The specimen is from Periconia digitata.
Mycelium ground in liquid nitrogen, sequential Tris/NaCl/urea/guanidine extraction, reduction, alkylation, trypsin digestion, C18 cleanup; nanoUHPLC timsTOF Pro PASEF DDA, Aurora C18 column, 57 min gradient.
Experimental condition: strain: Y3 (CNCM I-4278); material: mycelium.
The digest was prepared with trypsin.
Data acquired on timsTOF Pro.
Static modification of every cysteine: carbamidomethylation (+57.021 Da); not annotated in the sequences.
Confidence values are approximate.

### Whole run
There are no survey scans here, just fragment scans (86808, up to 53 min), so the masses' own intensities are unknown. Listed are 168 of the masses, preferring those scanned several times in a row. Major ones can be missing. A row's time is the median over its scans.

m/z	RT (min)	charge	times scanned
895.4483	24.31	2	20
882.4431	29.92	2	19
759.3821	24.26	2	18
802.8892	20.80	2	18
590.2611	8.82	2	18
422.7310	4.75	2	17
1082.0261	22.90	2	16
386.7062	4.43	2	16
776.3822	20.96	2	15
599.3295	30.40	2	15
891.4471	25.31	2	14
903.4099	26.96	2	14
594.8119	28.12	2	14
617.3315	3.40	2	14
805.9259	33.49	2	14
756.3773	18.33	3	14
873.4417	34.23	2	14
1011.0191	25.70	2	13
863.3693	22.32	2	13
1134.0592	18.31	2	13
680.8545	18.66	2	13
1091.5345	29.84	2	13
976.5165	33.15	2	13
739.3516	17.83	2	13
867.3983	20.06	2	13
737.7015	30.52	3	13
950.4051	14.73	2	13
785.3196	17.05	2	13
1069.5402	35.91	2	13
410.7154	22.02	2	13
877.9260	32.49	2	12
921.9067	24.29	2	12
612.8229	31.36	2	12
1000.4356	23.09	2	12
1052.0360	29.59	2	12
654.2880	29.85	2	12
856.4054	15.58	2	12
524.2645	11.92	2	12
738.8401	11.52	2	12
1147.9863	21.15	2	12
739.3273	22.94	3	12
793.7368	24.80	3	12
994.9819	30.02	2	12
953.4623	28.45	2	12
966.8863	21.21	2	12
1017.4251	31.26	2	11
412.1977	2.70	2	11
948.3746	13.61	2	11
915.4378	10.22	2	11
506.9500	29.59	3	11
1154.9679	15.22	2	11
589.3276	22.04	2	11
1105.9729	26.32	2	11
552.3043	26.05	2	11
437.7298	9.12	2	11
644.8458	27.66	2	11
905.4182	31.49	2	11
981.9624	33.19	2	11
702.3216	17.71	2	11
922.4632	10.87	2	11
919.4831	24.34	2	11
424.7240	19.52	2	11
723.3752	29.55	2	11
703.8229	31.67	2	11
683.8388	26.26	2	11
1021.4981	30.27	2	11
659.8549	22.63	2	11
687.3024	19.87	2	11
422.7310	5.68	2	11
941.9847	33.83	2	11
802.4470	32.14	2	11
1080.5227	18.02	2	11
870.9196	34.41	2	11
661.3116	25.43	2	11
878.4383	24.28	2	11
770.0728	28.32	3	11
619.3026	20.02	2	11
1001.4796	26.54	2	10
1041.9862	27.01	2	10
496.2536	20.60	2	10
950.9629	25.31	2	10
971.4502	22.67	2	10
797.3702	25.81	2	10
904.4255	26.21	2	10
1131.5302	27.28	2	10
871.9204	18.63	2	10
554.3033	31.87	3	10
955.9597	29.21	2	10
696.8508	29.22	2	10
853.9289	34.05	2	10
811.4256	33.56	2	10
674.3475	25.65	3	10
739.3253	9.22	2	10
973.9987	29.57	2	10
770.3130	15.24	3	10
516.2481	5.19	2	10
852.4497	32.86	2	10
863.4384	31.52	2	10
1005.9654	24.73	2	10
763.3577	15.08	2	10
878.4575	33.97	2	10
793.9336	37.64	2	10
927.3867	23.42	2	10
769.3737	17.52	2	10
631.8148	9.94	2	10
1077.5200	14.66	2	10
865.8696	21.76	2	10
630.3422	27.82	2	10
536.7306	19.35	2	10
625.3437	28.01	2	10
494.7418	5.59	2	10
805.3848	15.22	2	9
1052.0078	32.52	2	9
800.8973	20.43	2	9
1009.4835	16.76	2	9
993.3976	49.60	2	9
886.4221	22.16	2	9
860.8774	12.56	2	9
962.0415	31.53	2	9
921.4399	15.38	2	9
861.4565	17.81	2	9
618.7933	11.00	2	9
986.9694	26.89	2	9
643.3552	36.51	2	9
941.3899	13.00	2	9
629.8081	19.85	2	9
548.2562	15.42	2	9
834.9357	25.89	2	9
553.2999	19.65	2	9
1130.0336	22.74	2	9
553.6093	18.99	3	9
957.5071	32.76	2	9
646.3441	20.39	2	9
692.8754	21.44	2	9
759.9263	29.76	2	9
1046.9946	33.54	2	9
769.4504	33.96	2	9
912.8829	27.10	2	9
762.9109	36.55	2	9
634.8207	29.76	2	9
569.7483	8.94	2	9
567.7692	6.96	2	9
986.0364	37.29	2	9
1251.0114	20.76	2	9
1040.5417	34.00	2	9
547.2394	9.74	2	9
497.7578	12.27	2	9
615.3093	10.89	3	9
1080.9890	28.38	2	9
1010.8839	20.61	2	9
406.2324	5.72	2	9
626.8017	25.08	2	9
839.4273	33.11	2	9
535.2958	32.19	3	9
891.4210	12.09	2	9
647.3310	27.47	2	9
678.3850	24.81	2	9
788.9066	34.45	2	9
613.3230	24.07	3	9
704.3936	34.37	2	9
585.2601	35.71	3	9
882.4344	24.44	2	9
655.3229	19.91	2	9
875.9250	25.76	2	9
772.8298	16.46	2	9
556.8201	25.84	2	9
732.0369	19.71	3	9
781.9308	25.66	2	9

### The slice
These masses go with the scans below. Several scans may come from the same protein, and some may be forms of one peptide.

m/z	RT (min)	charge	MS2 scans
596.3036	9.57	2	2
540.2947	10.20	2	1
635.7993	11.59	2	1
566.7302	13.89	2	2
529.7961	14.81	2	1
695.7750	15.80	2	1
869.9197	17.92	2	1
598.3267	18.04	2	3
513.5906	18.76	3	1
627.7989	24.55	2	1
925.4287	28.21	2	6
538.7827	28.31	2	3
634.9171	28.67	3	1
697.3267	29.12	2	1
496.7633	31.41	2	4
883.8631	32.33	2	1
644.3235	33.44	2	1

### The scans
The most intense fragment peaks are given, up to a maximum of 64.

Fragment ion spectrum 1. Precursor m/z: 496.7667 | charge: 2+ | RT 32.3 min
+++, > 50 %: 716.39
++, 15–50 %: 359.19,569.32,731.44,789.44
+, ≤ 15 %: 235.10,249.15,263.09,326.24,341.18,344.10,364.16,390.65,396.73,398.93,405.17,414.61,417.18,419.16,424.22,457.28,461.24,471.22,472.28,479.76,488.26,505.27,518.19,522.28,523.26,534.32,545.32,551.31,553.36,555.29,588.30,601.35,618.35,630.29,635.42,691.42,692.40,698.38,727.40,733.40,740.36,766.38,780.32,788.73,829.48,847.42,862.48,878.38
Proposed peptide: YLFPLPDK 99%
Protein: ATPase AAA-type core domain-containing protein (PDIGIT_LOCUS15033, A0A9W4UWV2)
Matched peaks: 249.15 -> a2 | 341.18 -> y3-H2O | 359.19 -> y3 | 424.22 -> b3 | 472.28 -> y4 | 488.26 -> precursor-NH3++ | 551.31 -> y5-H2O | 569.32 -> y5 | 698.38 -> y6-H2O | 716.39 -> y6 | 829.48 -> y7

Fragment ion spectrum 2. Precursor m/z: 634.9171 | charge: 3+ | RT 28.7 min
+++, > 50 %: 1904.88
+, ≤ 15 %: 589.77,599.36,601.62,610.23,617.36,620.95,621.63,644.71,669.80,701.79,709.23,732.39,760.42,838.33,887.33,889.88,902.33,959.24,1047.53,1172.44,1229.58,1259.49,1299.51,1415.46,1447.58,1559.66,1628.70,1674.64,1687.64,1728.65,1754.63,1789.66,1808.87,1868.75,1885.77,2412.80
Proposed peptide: LDDNFAGEAGQDETLVR, carrying an iron(III) ion in place of three protons (+52.911 Da) at an undetermined site 40%
Protein: Autophagy-related protein 3 (PDIGIT_LOCUS10440, A0A9W4UKG3), if the peptide is right
Matched peaks: 599.36 -> y5-H2O | 617.36 -> y5 | 732.39 -> y6 | 1415.46 -> b13 | 1559.66 -> y14 | 1674.64 -> y15 | 1728.65 -> b16 | 1789.66 -> y16

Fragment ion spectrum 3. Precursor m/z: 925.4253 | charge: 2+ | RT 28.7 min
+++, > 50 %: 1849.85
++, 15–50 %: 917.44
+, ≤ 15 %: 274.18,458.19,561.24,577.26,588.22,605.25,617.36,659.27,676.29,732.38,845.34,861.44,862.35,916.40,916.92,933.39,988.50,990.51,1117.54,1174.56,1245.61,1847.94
Proposed peptide: LDDNFAGEAGQDETLVR 99%
Protein: Autophagy-related protein 3 (PDIGIT_LOCUS10440, A0A9W4UKG3)
Matched peaks: 274.18 -> y2 | 458.19 -> b4 | 577.26 -> a5 | 588.22 -> b5-NH3 | 605.25 -> b5 | 617.36 -> y5 | 659.27 -> b6-NH3 | 676.29 -> b6 | 732.38 -> y6 | 845.34 -> b8-NH3 | 862.35 -> b8 | 916.92 -> precursor-NH3++ | 933.39 -> b9 | 988.50 -> y9 | 1117.54 -> y10 | 1174.56 -> y11 | 1245.61 -> y12 | 1849.85 -> precursor

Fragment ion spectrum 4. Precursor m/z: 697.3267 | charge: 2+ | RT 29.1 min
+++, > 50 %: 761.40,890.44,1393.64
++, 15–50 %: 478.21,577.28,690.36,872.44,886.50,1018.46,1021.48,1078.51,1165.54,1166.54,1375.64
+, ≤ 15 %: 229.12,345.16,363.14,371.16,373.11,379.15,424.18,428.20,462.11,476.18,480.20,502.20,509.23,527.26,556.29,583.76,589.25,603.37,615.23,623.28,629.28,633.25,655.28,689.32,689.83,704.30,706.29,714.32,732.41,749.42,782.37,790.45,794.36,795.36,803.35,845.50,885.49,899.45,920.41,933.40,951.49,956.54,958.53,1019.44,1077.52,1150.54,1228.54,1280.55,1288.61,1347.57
Proposed peptide: LDSGMEALVDDTK 99%
Protein: Autophagy-related protein 3 (PDIGIT_LOCUS10440, A0A9W4UKG3)
Matched peaks: 229.12 -> b2 | 478.21 -> y4 | 577.28 -> y5 | 615.23 -> b6-H2O | 633.25 -> b6 | 690.36 -> y6 | 704.30 -> b7 | 761.40 -> y7 | 872.44 -> y8-H2O | 890.44 -> y8 | 1021.48 -> y9 | 1078.51 -> y10 | 1165.54 -> y11 | 1166.54 -> y11 M+1 | 1280.55 -> y12 | 1393.64 -> precursor

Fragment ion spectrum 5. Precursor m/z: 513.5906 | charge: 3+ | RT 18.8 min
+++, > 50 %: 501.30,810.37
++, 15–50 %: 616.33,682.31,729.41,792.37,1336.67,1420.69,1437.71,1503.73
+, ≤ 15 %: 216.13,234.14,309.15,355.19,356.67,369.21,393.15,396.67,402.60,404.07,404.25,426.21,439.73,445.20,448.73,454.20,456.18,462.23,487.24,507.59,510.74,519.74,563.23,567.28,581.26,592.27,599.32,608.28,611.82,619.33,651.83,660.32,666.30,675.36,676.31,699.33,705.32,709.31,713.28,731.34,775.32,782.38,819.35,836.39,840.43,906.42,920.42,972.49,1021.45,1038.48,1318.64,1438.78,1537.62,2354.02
Proposed peptide: TTNHLDQLDPGLSK 99%
Protein: ATPase AAA-type core domain-containing protein (PDIGIT_LOCUS15033, A0A9W4UWV2)
Matched peaks: 234.14 -> y2 | 355.19 -> int. PGLS | 396.67 -> b7-H2O++ | 404.25 -> y4 | 426.21 -> a4 | 454.20 -> b4 | 462.23 -> b8++ | 501.30 -> y5 | 507.59 -> precursor-H2O+++ | 510.74 -> b9-H2O++ | 519.74 -> b9++ | 567.28 -> b5 | 611.82 -> y11++ | 616.33 -> y6 | 660.32 -> y12-NH3++ | 682.31 -> b6 | 729.41 -> y7 | 782.38 -> a7 | 792.37 -> b7-H2O | 810.37 -> b7 | 840.43 -> y8-NH3 | 906.42 -> b8-NH3 | 972.49 -> y9 | 1021.45 -> b9-NH3 | 1038.48 -> b9 | 1336.67 -> y12 | 1420.69 -> y13-NH3 | 1437.71 -> y13

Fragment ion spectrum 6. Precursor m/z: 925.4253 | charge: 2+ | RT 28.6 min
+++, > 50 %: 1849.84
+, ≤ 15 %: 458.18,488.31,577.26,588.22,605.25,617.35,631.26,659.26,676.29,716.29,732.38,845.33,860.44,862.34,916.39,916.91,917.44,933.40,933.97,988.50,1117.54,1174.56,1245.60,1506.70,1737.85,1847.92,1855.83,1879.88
The same precursor as scan 3 and at about the same time. The peaks in common include that scan's b8, b9, y5, y6, y9, y10, y11 and y12.
Proposed peptide: LDDNFAGEAGQDETLVR 99%
Protein: Autophagy-related protein 3 (PDIGIT_LOCUS10440, A0A9W4UKG3)
Matched peaks: 458.18 -> b4 | 488.31 -> y4 | 577.26 -> a5 | 588.22 -> b5-NH3 | 605.25 -> b5 | 617.35 -> y5 | 659.26 -> b6-NH3 | 676.29 -> b6 | 716.29 -> b7-NH3 | 732.38 -> y6 | 845.33 -> b8-NH3 | 860.44 -> y7 | 862.34 -> b8 | 916.91 -> precursor-NH3++ | 917.44 -> y8 | 933.40 -> b9 | 988.50 -> y9 | 1117.54 -> y10 | 1174.56 -> y11 | 1245.60 -> y12 | 1506.70 -> y14 | 1849.84 -> precursor

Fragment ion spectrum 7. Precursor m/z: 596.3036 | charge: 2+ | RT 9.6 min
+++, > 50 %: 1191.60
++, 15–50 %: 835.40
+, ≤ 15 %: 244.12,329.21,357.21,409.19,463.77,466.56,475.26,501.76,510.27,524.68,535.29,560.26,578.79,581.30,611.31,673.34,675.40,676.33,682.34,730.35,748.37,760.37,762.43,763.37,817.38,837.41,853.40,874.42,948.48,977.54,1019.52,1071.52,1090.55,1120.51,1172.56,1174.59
Proposed peptide: TAAISHTSTFR 99%
Protein: Autophagy-related protein 3 (PDIGIT_LOCUS10440, A0A9W4UKG3)
Matched peaks: 244.12 -> b3 | 329.21 -> a4 | 357.21 -> b4 | 409.19 -> y7-H2O++ | 510.27 -> y4 | 581.30 -> b6 | 611.31 -> y5 | 682.34 -> b7 | 730.35 -> y6-H2O | 748.37 -> y6 | 817.38 -> y7-H2O | 835.40 -> y7 | 948.48 -> y8 | 1019.52 -> y9 | 1090.55 -> y10 | 1191.60 -> precursor

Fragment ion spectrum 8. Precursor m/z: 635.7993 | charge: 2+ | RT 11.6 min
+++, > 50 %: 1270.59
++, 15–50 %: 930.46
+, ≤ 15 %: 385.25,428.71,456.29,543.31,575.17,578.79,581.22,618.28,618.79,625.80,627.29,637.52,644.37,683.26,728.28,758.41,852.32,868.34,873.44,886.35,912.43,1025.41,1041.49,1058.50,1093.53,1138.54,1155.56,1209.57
Proposed peptide: DPQGDNTSAPIR 99%
Protein: Autophagy-related protein 3 (PDIGIT_LOCUS10440, A0A9W4UKG3)
Matched peaks: 385.25 -> y3 | 428.71 -> y8-NH3++ | 456.29 -> y4 | 543.31 -> y5 | 627.29 -> precursor-NH3++ | 644.37 -> y6 | 728.28 -> b7 | 758.41 -> y7 | 868.34 -> b9-H2O | 873.44 -> y8 | 886.35 -> b9 | 912.43 -> y9-H2O | 930.46 -> y9 | 1041.49 -> y10-NH3 | 1058.50 -> y10 | 1138.54 -> y11-NH3 | 1155.56 -> y11 | 1270.59 -> precursor

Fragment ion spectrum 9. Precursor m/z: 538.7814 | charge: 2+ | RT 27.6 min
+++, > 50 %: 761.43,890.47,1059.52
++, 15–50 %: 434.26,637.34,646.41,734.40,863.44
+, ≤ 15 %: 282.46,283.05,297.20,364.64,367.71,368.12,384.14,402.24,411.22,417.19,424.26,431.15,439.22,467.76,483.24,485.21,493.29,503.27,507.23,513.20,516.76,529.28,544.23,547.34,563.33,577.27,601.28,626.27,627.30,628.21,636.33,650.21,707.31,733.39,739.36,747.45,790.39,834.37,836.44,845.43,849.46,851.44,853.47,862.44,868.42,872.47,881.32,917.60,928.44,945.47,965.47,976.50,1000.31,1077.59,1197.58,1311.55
Proposed peptide: WEDVILSSK 99%
Protein: ATPase AAA-type core domain-containing protein (PDIGIT_LOCUS15033, A0A9W4UWV2)
Matched peaks: 431.15 -> b3 | 434.26 -> y4 | 547.34 -> y5 | 646.41 -> y6 | 761.43 -> y7 | 872.47 -> y8-H2O | 890.47 -> y8

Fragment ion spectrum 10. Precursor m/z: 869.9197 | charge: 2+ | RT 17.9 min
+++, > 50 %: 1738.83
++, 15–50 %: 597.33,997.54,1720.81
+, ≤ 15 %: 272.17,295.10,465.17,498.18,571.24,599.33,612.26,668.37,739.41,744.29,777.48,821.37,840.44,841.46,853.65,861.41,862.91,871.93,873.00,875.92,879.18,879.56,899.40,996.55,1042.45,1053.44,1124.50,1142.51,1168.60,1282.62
Proposed peptide: ANGDVNGDGVTAAPVEPR 90%
Protein: PHD-type domain-containing protein (PDIGIT_LOCUS5980, A0A9W4XU50)
Matched peaks: 571.24 -> b6 | 597.33 -> y5 | 668.37 -> y6 | 739.41 -> y7 | 840.44 -> y8 | 861.41 -> precursor-NH3++ | 899.40 -> b10 | 996.55 -> y10 | 1053.44 -> b12-H2O | 1124.50 -> b13-H2O | 1142.51 -> b13 | 1168.60 -> y12 | 1282.62 -> y13 | 1738.83 -> precursor

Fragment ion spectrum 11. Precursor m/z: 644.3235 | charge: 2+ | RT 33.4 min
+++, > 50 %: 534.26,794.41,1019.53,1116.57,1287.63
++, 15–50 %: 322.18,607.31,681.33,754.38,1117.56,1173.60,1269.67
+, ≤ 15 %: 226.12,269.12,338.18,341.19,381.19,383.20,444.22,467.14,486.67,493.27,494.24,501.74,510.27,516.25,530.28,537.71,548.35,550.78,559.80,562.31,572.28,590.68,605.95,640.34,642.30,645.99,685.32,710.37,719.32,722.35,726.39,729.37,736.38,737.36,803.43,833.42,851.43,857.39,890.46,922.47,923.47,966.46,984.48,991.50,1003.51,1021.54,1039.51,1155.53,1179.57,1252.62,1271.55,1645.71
Proposed peptide: GGGPPQLFPDFR 99%
Protein: ATPase AAA-type core domain-containing protein (PDIGIT_LOCUS15033, A0A9W4UWV2)
Matched peaks: 226.12 -> int. PQ | 269.12 -> b4 | 322.18 -> y2 | 494.24 -> b6 | 510.27 -> y8++ | 516.25 -> y4-H2O | 534.26 -> y4 | 607.31 -> b7 | 681.33 -> y5 | 726.39 -> a8 | 736.38 -> b8-H2O | 737.36 -> b8-NH3 | 754.38 -> b8 | 794.41 -> y6 | 833.42 -> b9-H2O | 851.43 -> b9 | 922.47 -> y7 | 966.46 -> b10 | 1019.53 -> y8 | 1116.57 -> y9 | 1173.60 -> y10 | 1287.63 -> precursor

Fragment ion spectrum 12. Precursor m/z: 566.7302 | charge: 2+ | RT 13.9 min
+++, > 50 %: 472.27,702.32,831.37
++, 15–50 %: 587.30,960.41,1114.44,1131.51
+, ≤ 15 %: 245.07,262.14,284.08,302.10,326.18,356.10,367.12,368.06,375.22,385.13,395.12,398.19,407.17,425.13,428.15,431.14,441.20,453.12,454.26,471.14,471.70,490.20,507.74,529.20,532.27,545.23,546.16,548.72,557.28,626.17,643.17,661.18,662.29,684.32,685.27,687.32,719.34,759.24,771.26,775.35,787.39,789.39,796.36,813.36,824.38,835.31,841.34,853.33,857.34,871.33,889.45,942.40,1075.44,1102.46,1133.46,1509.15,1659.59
Proposed peptide: GDEEDDPLDK 99%
Protein: ATPase AAA-type core domain-containing protein (PDIGIT_LOCUS15033, A0A9W4UWV2)
Matched peaks: 245.07 -> int. DE | 262.14 -> y2 | 284.08 -> b3-H2O | 302.10 -> b3 | 375.22 -> y3 | 407.17 -> y7-H2O++ | 431.14 -> b4 | 441.20 -> int. DDPL | 454.26 -> y4-H2O | 471.70 -> y8-H2O++ | 472.27 -> y4 | 546.16 -> b5 | 587.30 -> y5 | 643.17 -> b6-H2O | 661.18 -> b6 | 684.32 -> y6-H2O | 702.32 -> y6 | 813.36 -> y7-H2O | 831.37 -> y7 | 853.33 -> b8-H2O | 871.33 -> b8 | 942.40 -> y8-H2O | 960.41 -> y8 | 1075.44 -> y9

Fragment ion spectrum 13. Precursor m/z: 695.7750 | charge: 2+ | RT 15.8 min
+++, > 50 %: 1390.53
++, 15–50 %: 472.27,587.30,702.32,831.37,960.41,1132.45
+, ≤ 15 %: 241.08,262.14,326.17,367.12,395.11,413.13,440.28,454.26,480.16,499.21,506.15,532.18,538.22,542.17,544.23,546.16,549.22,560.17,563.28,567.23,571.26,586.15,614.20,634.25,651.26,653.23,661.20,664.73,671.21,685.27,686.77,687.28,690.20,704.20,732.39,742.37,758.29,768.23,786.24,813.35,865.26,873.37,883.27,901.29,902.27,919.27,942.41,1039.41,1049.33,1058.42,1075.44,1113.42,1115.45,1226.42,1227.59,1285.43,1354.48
Against scan 12, the neutral mass is about 258.09 Da heavier. Shared peaks include scan 12's y2, y4, y5, y6, y7, y8 and y9. Moved by the same mass: scan 12's b6 to 919.27 (b8 here).
Proposed peptide: EEGDEEDDPLDK 99%
Protein: ATPase AAA-type core domain-containing protein (PDIGIT_LOCUS15033, A0A9W4UWV2)
Matched peaks: 241.08 -> b2-H2O | 262.14 -> y2 | 413.13 -> b4-H2O | 454.26 -> y4-H2O | 472.27 -> y4 | 532.18 -> a5 | 538.22 -> y9++ | 542.17 -> b5-H2O | 560.17 -> b5 | 587.30 -> y5 | 671.21 -> b6-H2O | 686.77 -> precursor-H2O++ | 687.28 -> precursor-NH3++ | 702.32 -> y6 | 786.24 -> b7-H2O | 813.35 -> y7-H2O | 831.37 -> y7 | 919.27 -> b8 | 942.41 -> y8-H2O | 960.41 -> y8 | 1058.42 -> y9-NH3 | 1075.44 -> y9 | 1115.45 -> y10-NH3 | 1132.45 -> y10 | 1226.42 -> b11-H2O | 1390.53 -> precursor

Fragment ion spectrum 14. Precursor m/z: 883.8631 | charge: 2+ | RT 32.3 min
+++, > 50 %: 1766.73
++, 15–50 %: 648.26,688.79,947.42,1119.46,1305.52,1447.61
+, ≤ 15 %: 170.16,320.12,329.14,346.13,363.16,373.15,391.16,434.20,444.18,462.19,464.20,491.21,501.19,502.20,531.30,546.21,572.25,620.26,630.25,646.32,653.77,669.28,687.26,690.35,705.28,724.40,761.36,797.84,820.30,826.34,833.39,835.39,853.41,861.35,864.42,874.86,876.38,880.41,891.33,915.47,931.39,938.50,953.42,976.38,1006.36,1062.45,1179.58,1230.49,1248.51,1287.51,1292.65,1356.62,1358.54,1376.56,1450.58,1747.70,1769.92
Proposed peptide: DGFAAGEGDADDDGWLR 99%
Protein: Autophagy-related protein 3 (PDIGIT_LOCUS10440, A0A9W4UKG3)
Matched peaks: 320.12 -> b3 | 363.16 -> a4 | 373.15 -> b4-H2O | 391.16 -> b4 | 434.20 -> a5 | 444.18 -> b5-H2O | 462.19 -> b5 | 531.30 -> y4 | 620.26 -> a7 | 630.25 -> b7-H2O | 646.32 -> y5 | 648.26 -> b7 | 687.26 -> b8-H2O | 688.79 -> y13++ | 705.28 -> b8 | 761.36 -> y6 | 797.84 -> y15++ | 820.30 -> b9 | 826.34 -> y16++ | 874.86 -> precursor-H2O++ | 876.38 -> y7 | 891.33 -> b10 | 947.42 -> y8 | 1006.36 -> b11 | 1062.45 -> y9 | 1119.46 -> y10 | 1230.49 -> y11-H2O | 1248.51 -> y11 | 1287.51 -> y12-H2O | 1305.52 -> y12 | 1358.54 -> y13-H2O | 1376.56 -> y13 | 1447.61 -> y14

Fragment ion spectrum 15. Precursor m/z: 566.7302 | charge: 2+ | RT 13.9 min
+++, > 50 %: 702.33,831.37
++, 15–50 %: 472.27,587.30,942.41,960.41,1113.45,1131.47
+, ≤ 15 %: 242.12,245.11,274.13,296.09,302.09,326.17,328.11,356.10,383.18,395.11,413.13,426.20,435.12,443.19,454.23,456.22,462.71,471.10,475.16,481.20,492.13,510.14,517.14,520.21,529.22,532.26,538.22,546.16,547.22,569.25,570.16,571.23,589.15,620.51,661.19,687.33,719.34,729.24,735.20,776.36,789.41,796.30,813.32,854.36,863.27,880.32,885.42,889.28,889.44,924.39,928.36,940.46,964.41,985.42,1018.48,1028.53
The same precursor as scan 12 and at about the same time. Recurring here: that scan's b5, b6, y4, y5, y6, y7 and y8.
Proposed peptide: GDEEDDPLDK 99%
Protein: ATPase AAA-type core domain-containing protein (PDIGIT_LOCUS15033, A0A9W4UWV2)
Matched peaks: 302.09 -> b3 | 326.17 -> int. DPL | 328.11 -> int. DDP | 413.13 -> b4-H2O | 472.27 -> y4 | 529.22 -> y9-H2O++ | 538.22 -> y9++ | 546.16 -> b5 | 587.30 -> y5 | 661.19 -> b6 | 702.33 -> y6 | 831.37 -> y7 | 942.41 -> y8-H2O | 960.41 -> y8

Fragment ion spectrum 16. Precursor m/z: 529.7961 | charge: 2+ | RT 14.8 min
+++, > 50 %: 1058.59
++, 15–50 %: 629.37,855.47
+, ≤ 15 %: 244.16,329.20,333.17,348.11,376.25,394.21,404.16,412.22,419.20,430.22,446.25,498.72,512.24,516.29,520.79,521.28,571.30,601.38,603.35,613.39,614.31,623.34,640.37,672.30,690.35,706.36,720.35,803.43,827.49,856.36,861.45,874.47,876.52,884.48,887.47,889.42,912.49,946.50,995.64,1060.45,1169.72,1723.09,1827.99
Proposed peptide: RVPYLPEGK 95%
Protein: Autophagy-related protein 3 (PDIGIT_LOCUS10440, A0A9W4UKG3)
Matched peaks: 333.17 -> y3 | 412.22 -> y4-H2O | 430.22 -> y4 | 516.29 -> b4 | 520.79 -> precursor-H2O++ | 521.28 -> precursor-NH3++ | 601.38 -> a5 | 629.37 -> b5 | 706.36 -> y6 | 803.43 -> y7 | 855.47 -> b7 | 884.48 -> y8-H2O | 912.49 -> b8 | 1058.59 -> precursor

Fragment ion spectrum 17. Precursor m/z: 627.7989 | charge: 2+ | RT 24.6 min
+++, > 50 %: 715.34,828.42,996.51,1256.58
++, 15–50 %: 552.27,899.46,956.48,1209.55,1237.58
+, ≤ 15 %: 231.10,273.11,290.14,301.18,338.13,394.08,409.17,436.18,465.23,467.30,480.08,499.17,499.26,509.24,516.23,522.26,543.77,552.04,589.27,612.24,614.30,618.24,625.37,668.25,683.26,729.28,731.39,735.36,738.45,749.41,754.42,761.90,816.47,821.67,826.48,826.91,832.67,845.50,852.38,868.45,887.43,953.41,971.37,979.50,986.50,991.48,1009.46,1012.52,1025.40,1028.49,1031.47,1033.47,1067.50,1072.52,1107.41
Proposed peptide: EEPAIYVYDR 99%
Protein: ATPase AAA-type core domain-containing protein (PDIGIT_LOCUS15033, A0A9W4UWV2)
Matched peaks: 231.10 -> a2 | 273.11 -> y2-NH3 | 290.14 -> y2 | 409.17 -> b4-H2O | 436.18 -> y3-NH3 | 522.26 -> b5-H2O | 552.27 -> y4 | 715.34 -> y5 | 828.42 -> y6 | 899.46 -> y7 | 979.50 -> y8-NH3 | 996.51 -> y8

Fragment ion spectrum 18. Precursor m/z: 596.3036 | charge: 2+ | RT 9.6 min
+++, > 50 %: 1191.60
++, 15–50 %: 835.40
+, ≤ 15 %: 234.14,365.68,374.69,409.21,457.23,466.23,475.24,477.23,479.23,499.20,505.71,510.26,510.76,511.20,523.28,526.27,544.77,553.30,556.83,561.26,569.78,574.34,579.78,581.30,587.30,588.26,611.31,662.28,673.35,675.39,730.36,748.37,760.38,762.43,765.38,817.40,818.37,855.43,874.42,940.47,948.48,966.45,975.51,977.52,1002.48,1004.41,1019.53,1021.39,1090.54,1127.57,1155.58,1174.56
Same precursor as scan 7 and at about the same time. Shared peaks include scan 7's b6, y4, y5, y6, y7, y8 and y9.
Proposed peptide: TAAISHTSTFR 99%
Protein: Autophagy-related protein 3 (PDIGIT_LOCUS10440, A0A9W4UKG3)
Matched peaks: 365.68 -> y6-H2O++ | 374.69 -> y6++ | 466.23 -> y8-NH3++ | 510.26 -> y4 | 581.30 -> b6 | 587.30 -> precursor-H2O++ | 611.31 -> y5 | 730.36 -> y6-H2O | 748.37 -> y6 | 817.40 -> y7-H2O | 818.37 -> y7-NH3 | 835.40 -> y7 | 948.48 -> y8 | 1002.48 -> y9-NH3 | 1019.53 -> y9 | 1191.60 -> precursor

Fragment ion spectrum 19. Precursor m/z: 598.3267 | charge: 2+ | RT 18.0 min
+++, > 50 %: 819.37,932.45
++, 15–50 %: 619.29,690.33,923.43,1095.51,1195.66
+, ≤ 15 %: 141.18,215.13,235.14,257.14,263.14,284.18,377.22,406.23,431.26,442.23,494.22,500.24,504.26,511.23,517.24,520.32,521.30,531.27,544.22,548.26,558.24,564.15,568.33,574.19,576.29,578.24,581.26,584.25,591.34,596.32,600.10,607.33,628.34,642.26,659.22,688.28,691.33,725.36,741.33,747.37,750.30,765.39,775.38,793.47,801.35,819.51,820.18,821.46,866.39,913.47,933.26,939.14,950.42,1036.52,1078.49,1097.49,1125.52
Proposed peptide: GLIFHGPVGNGK 90%
Protein: ATPase AAA-type core domain-containing protein (PDIGIT_LOCUS15033, A0A9W4UWV2)
Matched peaks: 431.26 -> b4 | 568.33 -> b5 | 607.33 -> b6-H2O | 628.34 -> y7 | 765.39 -> y8 | 793.47 -> a8 | 821.46 -> b8
Probably co-isolated: VYIEADEEVK/2 at m/z 597.79, with 263.14 -> b2 | 504.26 -> y4 | 576.29 -> b5 | 619.29 -> y5 | 691.33 -> b6 | 819.37 -> y7 | 932.45 -> y8 | 1095.51 -> y9

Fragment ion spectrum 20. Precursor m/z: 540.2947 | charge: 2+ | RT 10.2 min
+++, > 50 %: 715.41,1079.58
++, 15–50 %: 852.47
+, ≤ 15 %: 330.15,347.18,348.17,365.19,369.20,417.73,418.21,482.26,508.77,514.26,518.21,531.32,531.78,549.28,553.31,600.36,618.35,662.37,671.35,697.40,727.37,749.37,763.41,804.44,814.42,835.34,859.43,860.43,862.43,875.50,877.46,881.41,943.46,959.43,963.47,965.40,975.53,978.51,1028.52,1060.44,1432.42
Proposed peptide: NLHPSALATR 90%
Protein: Uncharacterized protein (PDIGIT_LOCUS15235, A0A9W4XSJ9)
Matched peaks: 347.18 -> b3-H2O | 348.17 -> b3-NH3 | 365.19 -> b3 | 417.73 -> y8-H2O++ | 418.21 -> y8-NH3++ | 531.32 -> y5 | 531.78 -> precursor-NH3++ | 549.28 -> b5 | 618.35 -> y6 | 697.40 -> y7-H2O | 715.41 -> y7 | 804.44 -> b8 | 852.47 -> y8 | 1079.58 -> precursor

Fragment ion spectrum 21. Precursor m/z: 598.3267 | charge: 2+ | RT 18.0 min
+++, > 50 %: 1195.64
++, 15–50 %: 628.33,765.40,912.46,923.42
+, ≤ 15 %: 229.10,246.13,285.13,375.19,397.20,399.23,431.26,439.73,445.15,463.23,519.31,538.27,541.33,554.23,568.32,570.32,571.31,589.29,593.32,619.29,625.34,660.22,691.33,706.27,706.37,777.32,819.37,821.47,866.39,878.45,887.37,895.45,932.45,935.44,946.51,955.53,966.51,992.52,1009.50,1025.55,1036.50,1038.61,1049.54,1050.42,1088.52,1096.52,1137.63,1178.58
The same precursor as scan 19 and at about the same time. The peaks in common include scan 19's b4, b5, b8, y7 and y8.
Proposed peptide: GLIFHGPVGNGK 99%
Protein: ATPase AAA-type core domain-containing protein (PDIGIT_LOCUS15033, A0A9W4UWV2)
Matched peaks: 375.19 -> y4 | 431.26 -> b4 | 568.32 -> b5 | 571.31 -> y6 | 625.34 -> b6 | 628.33 -> y7 | 765.40 -> y8 | 821.47 -> b8 | 895.45 -> y9-NH3 | 912.46 -> y9 | 992.52 -> b10 | 1025.55 -> y10 | 1049.54 -> b11 | 1195.64 -> precursor
Probably co-isolated: VYIEADEEVK/2 at m/z 597.79, with 619.29 -> y5 | 691.33 -> b6 | 819.37 -> y7 | 932.45 -> y8

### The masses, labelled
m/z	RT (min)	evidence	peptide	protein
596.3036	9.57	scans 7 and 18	TAAISHTSTFR	Autophagy-related protein 3 (A0A9W4UKG3)
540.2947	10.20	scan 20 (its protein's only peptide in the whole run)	NLHPSALATR	Uncharacterized protein (A0A9W4XSJ9) (rests on one peptide)
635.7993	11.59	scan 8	DPQGDNTSAPIR	Autophagy-related protein 3 (A0A9W4UKG3)
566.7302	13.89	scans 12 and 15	GDEEDDPLDK	ATPase AAA-type core domain-containing protein (A0A9W4UWV2)
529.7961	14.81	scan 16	RVPYLPEGK	Autophagy-related protein 3 (A0A9W4UKG3)
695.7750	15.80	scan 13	EEGDEEDDPLDK	ATPase AAA-type core domain-containing protein (A0A9W4UWV2)
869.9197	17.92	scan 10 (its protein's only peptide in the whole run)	ANGDVNGDGVTAAPVEPR	PHD-type domain-containing protein (A0A9W4XU50) (rests on one peptide)
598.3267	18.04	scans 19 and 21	GLIFHGPVGNGK	ATPase AAA-type core domain-containing protein (A0A9W4UWV2)
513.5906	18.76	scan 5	TTNHLDQLDPGLSK	ATPase AAA-type core domain-containing protein (A0A9W4UWV2)
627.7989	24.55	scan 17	EEPAIYVYDR	ATPase AAA-type core domain-containing protein (A0A9W4UWV2)
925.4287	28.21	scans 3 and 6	LDDNFAGEAGQDETLVR	Autophagy-related protein 3 (A0A9W4UKG3)
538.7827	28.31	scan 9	WEDVILSSK	ATPase AAA-type core domain-containing protein (A0A9W4UWV2)
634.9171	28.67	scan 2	LDDNFAGEAGQDETLVR + an iron(III) ion in place of three protons (+52.911 Da) (site open) (only a guess)	Autophagy-related protein 3 (A0A9W4UKG3), if the peptide is right
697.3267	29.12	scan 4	LDSGMEALVDDTK	Autophagy-related protein 3 (A0A9W4UKG3)
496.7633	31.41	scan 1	YLFPLPDK	ATPase AAA-type core domain-containing protein (A0A9W4UWV2)
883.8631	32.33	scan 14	DGFAAGEGDADDDGWLR	Autophagy-related protein 3 (A0A9W4UKG3)
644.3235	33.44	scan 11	GGGPPQLFPDFR	ATPase AAA-type core domain-containing protein (A0A9W4UWV2)

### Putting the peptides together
- Scans 1, 5, 9, 11, 12, 13, 15, 17, 19 and 21: 8 peptides of ATPase AAA-type core domain-containing protein (PDIGIT_LOCUS15033, A0A9W4UWV2). These scans cover residues 17-28, 168-177, 194-202, 231-242, 324-337, 346-353 and 421-432 of its 554 residues.
- Scans 3, 4, 6, 7, 8, 14, 16 and 18: 6 peptides of Autophagy-related protein 3 (PDIGIT_LOCUS10440, A0A9W4UKG3). These scans cover residues 17-27, 62-70, 84-117, 166-177 and 277-289 of its 384 residues. Scan 2 may belong here too.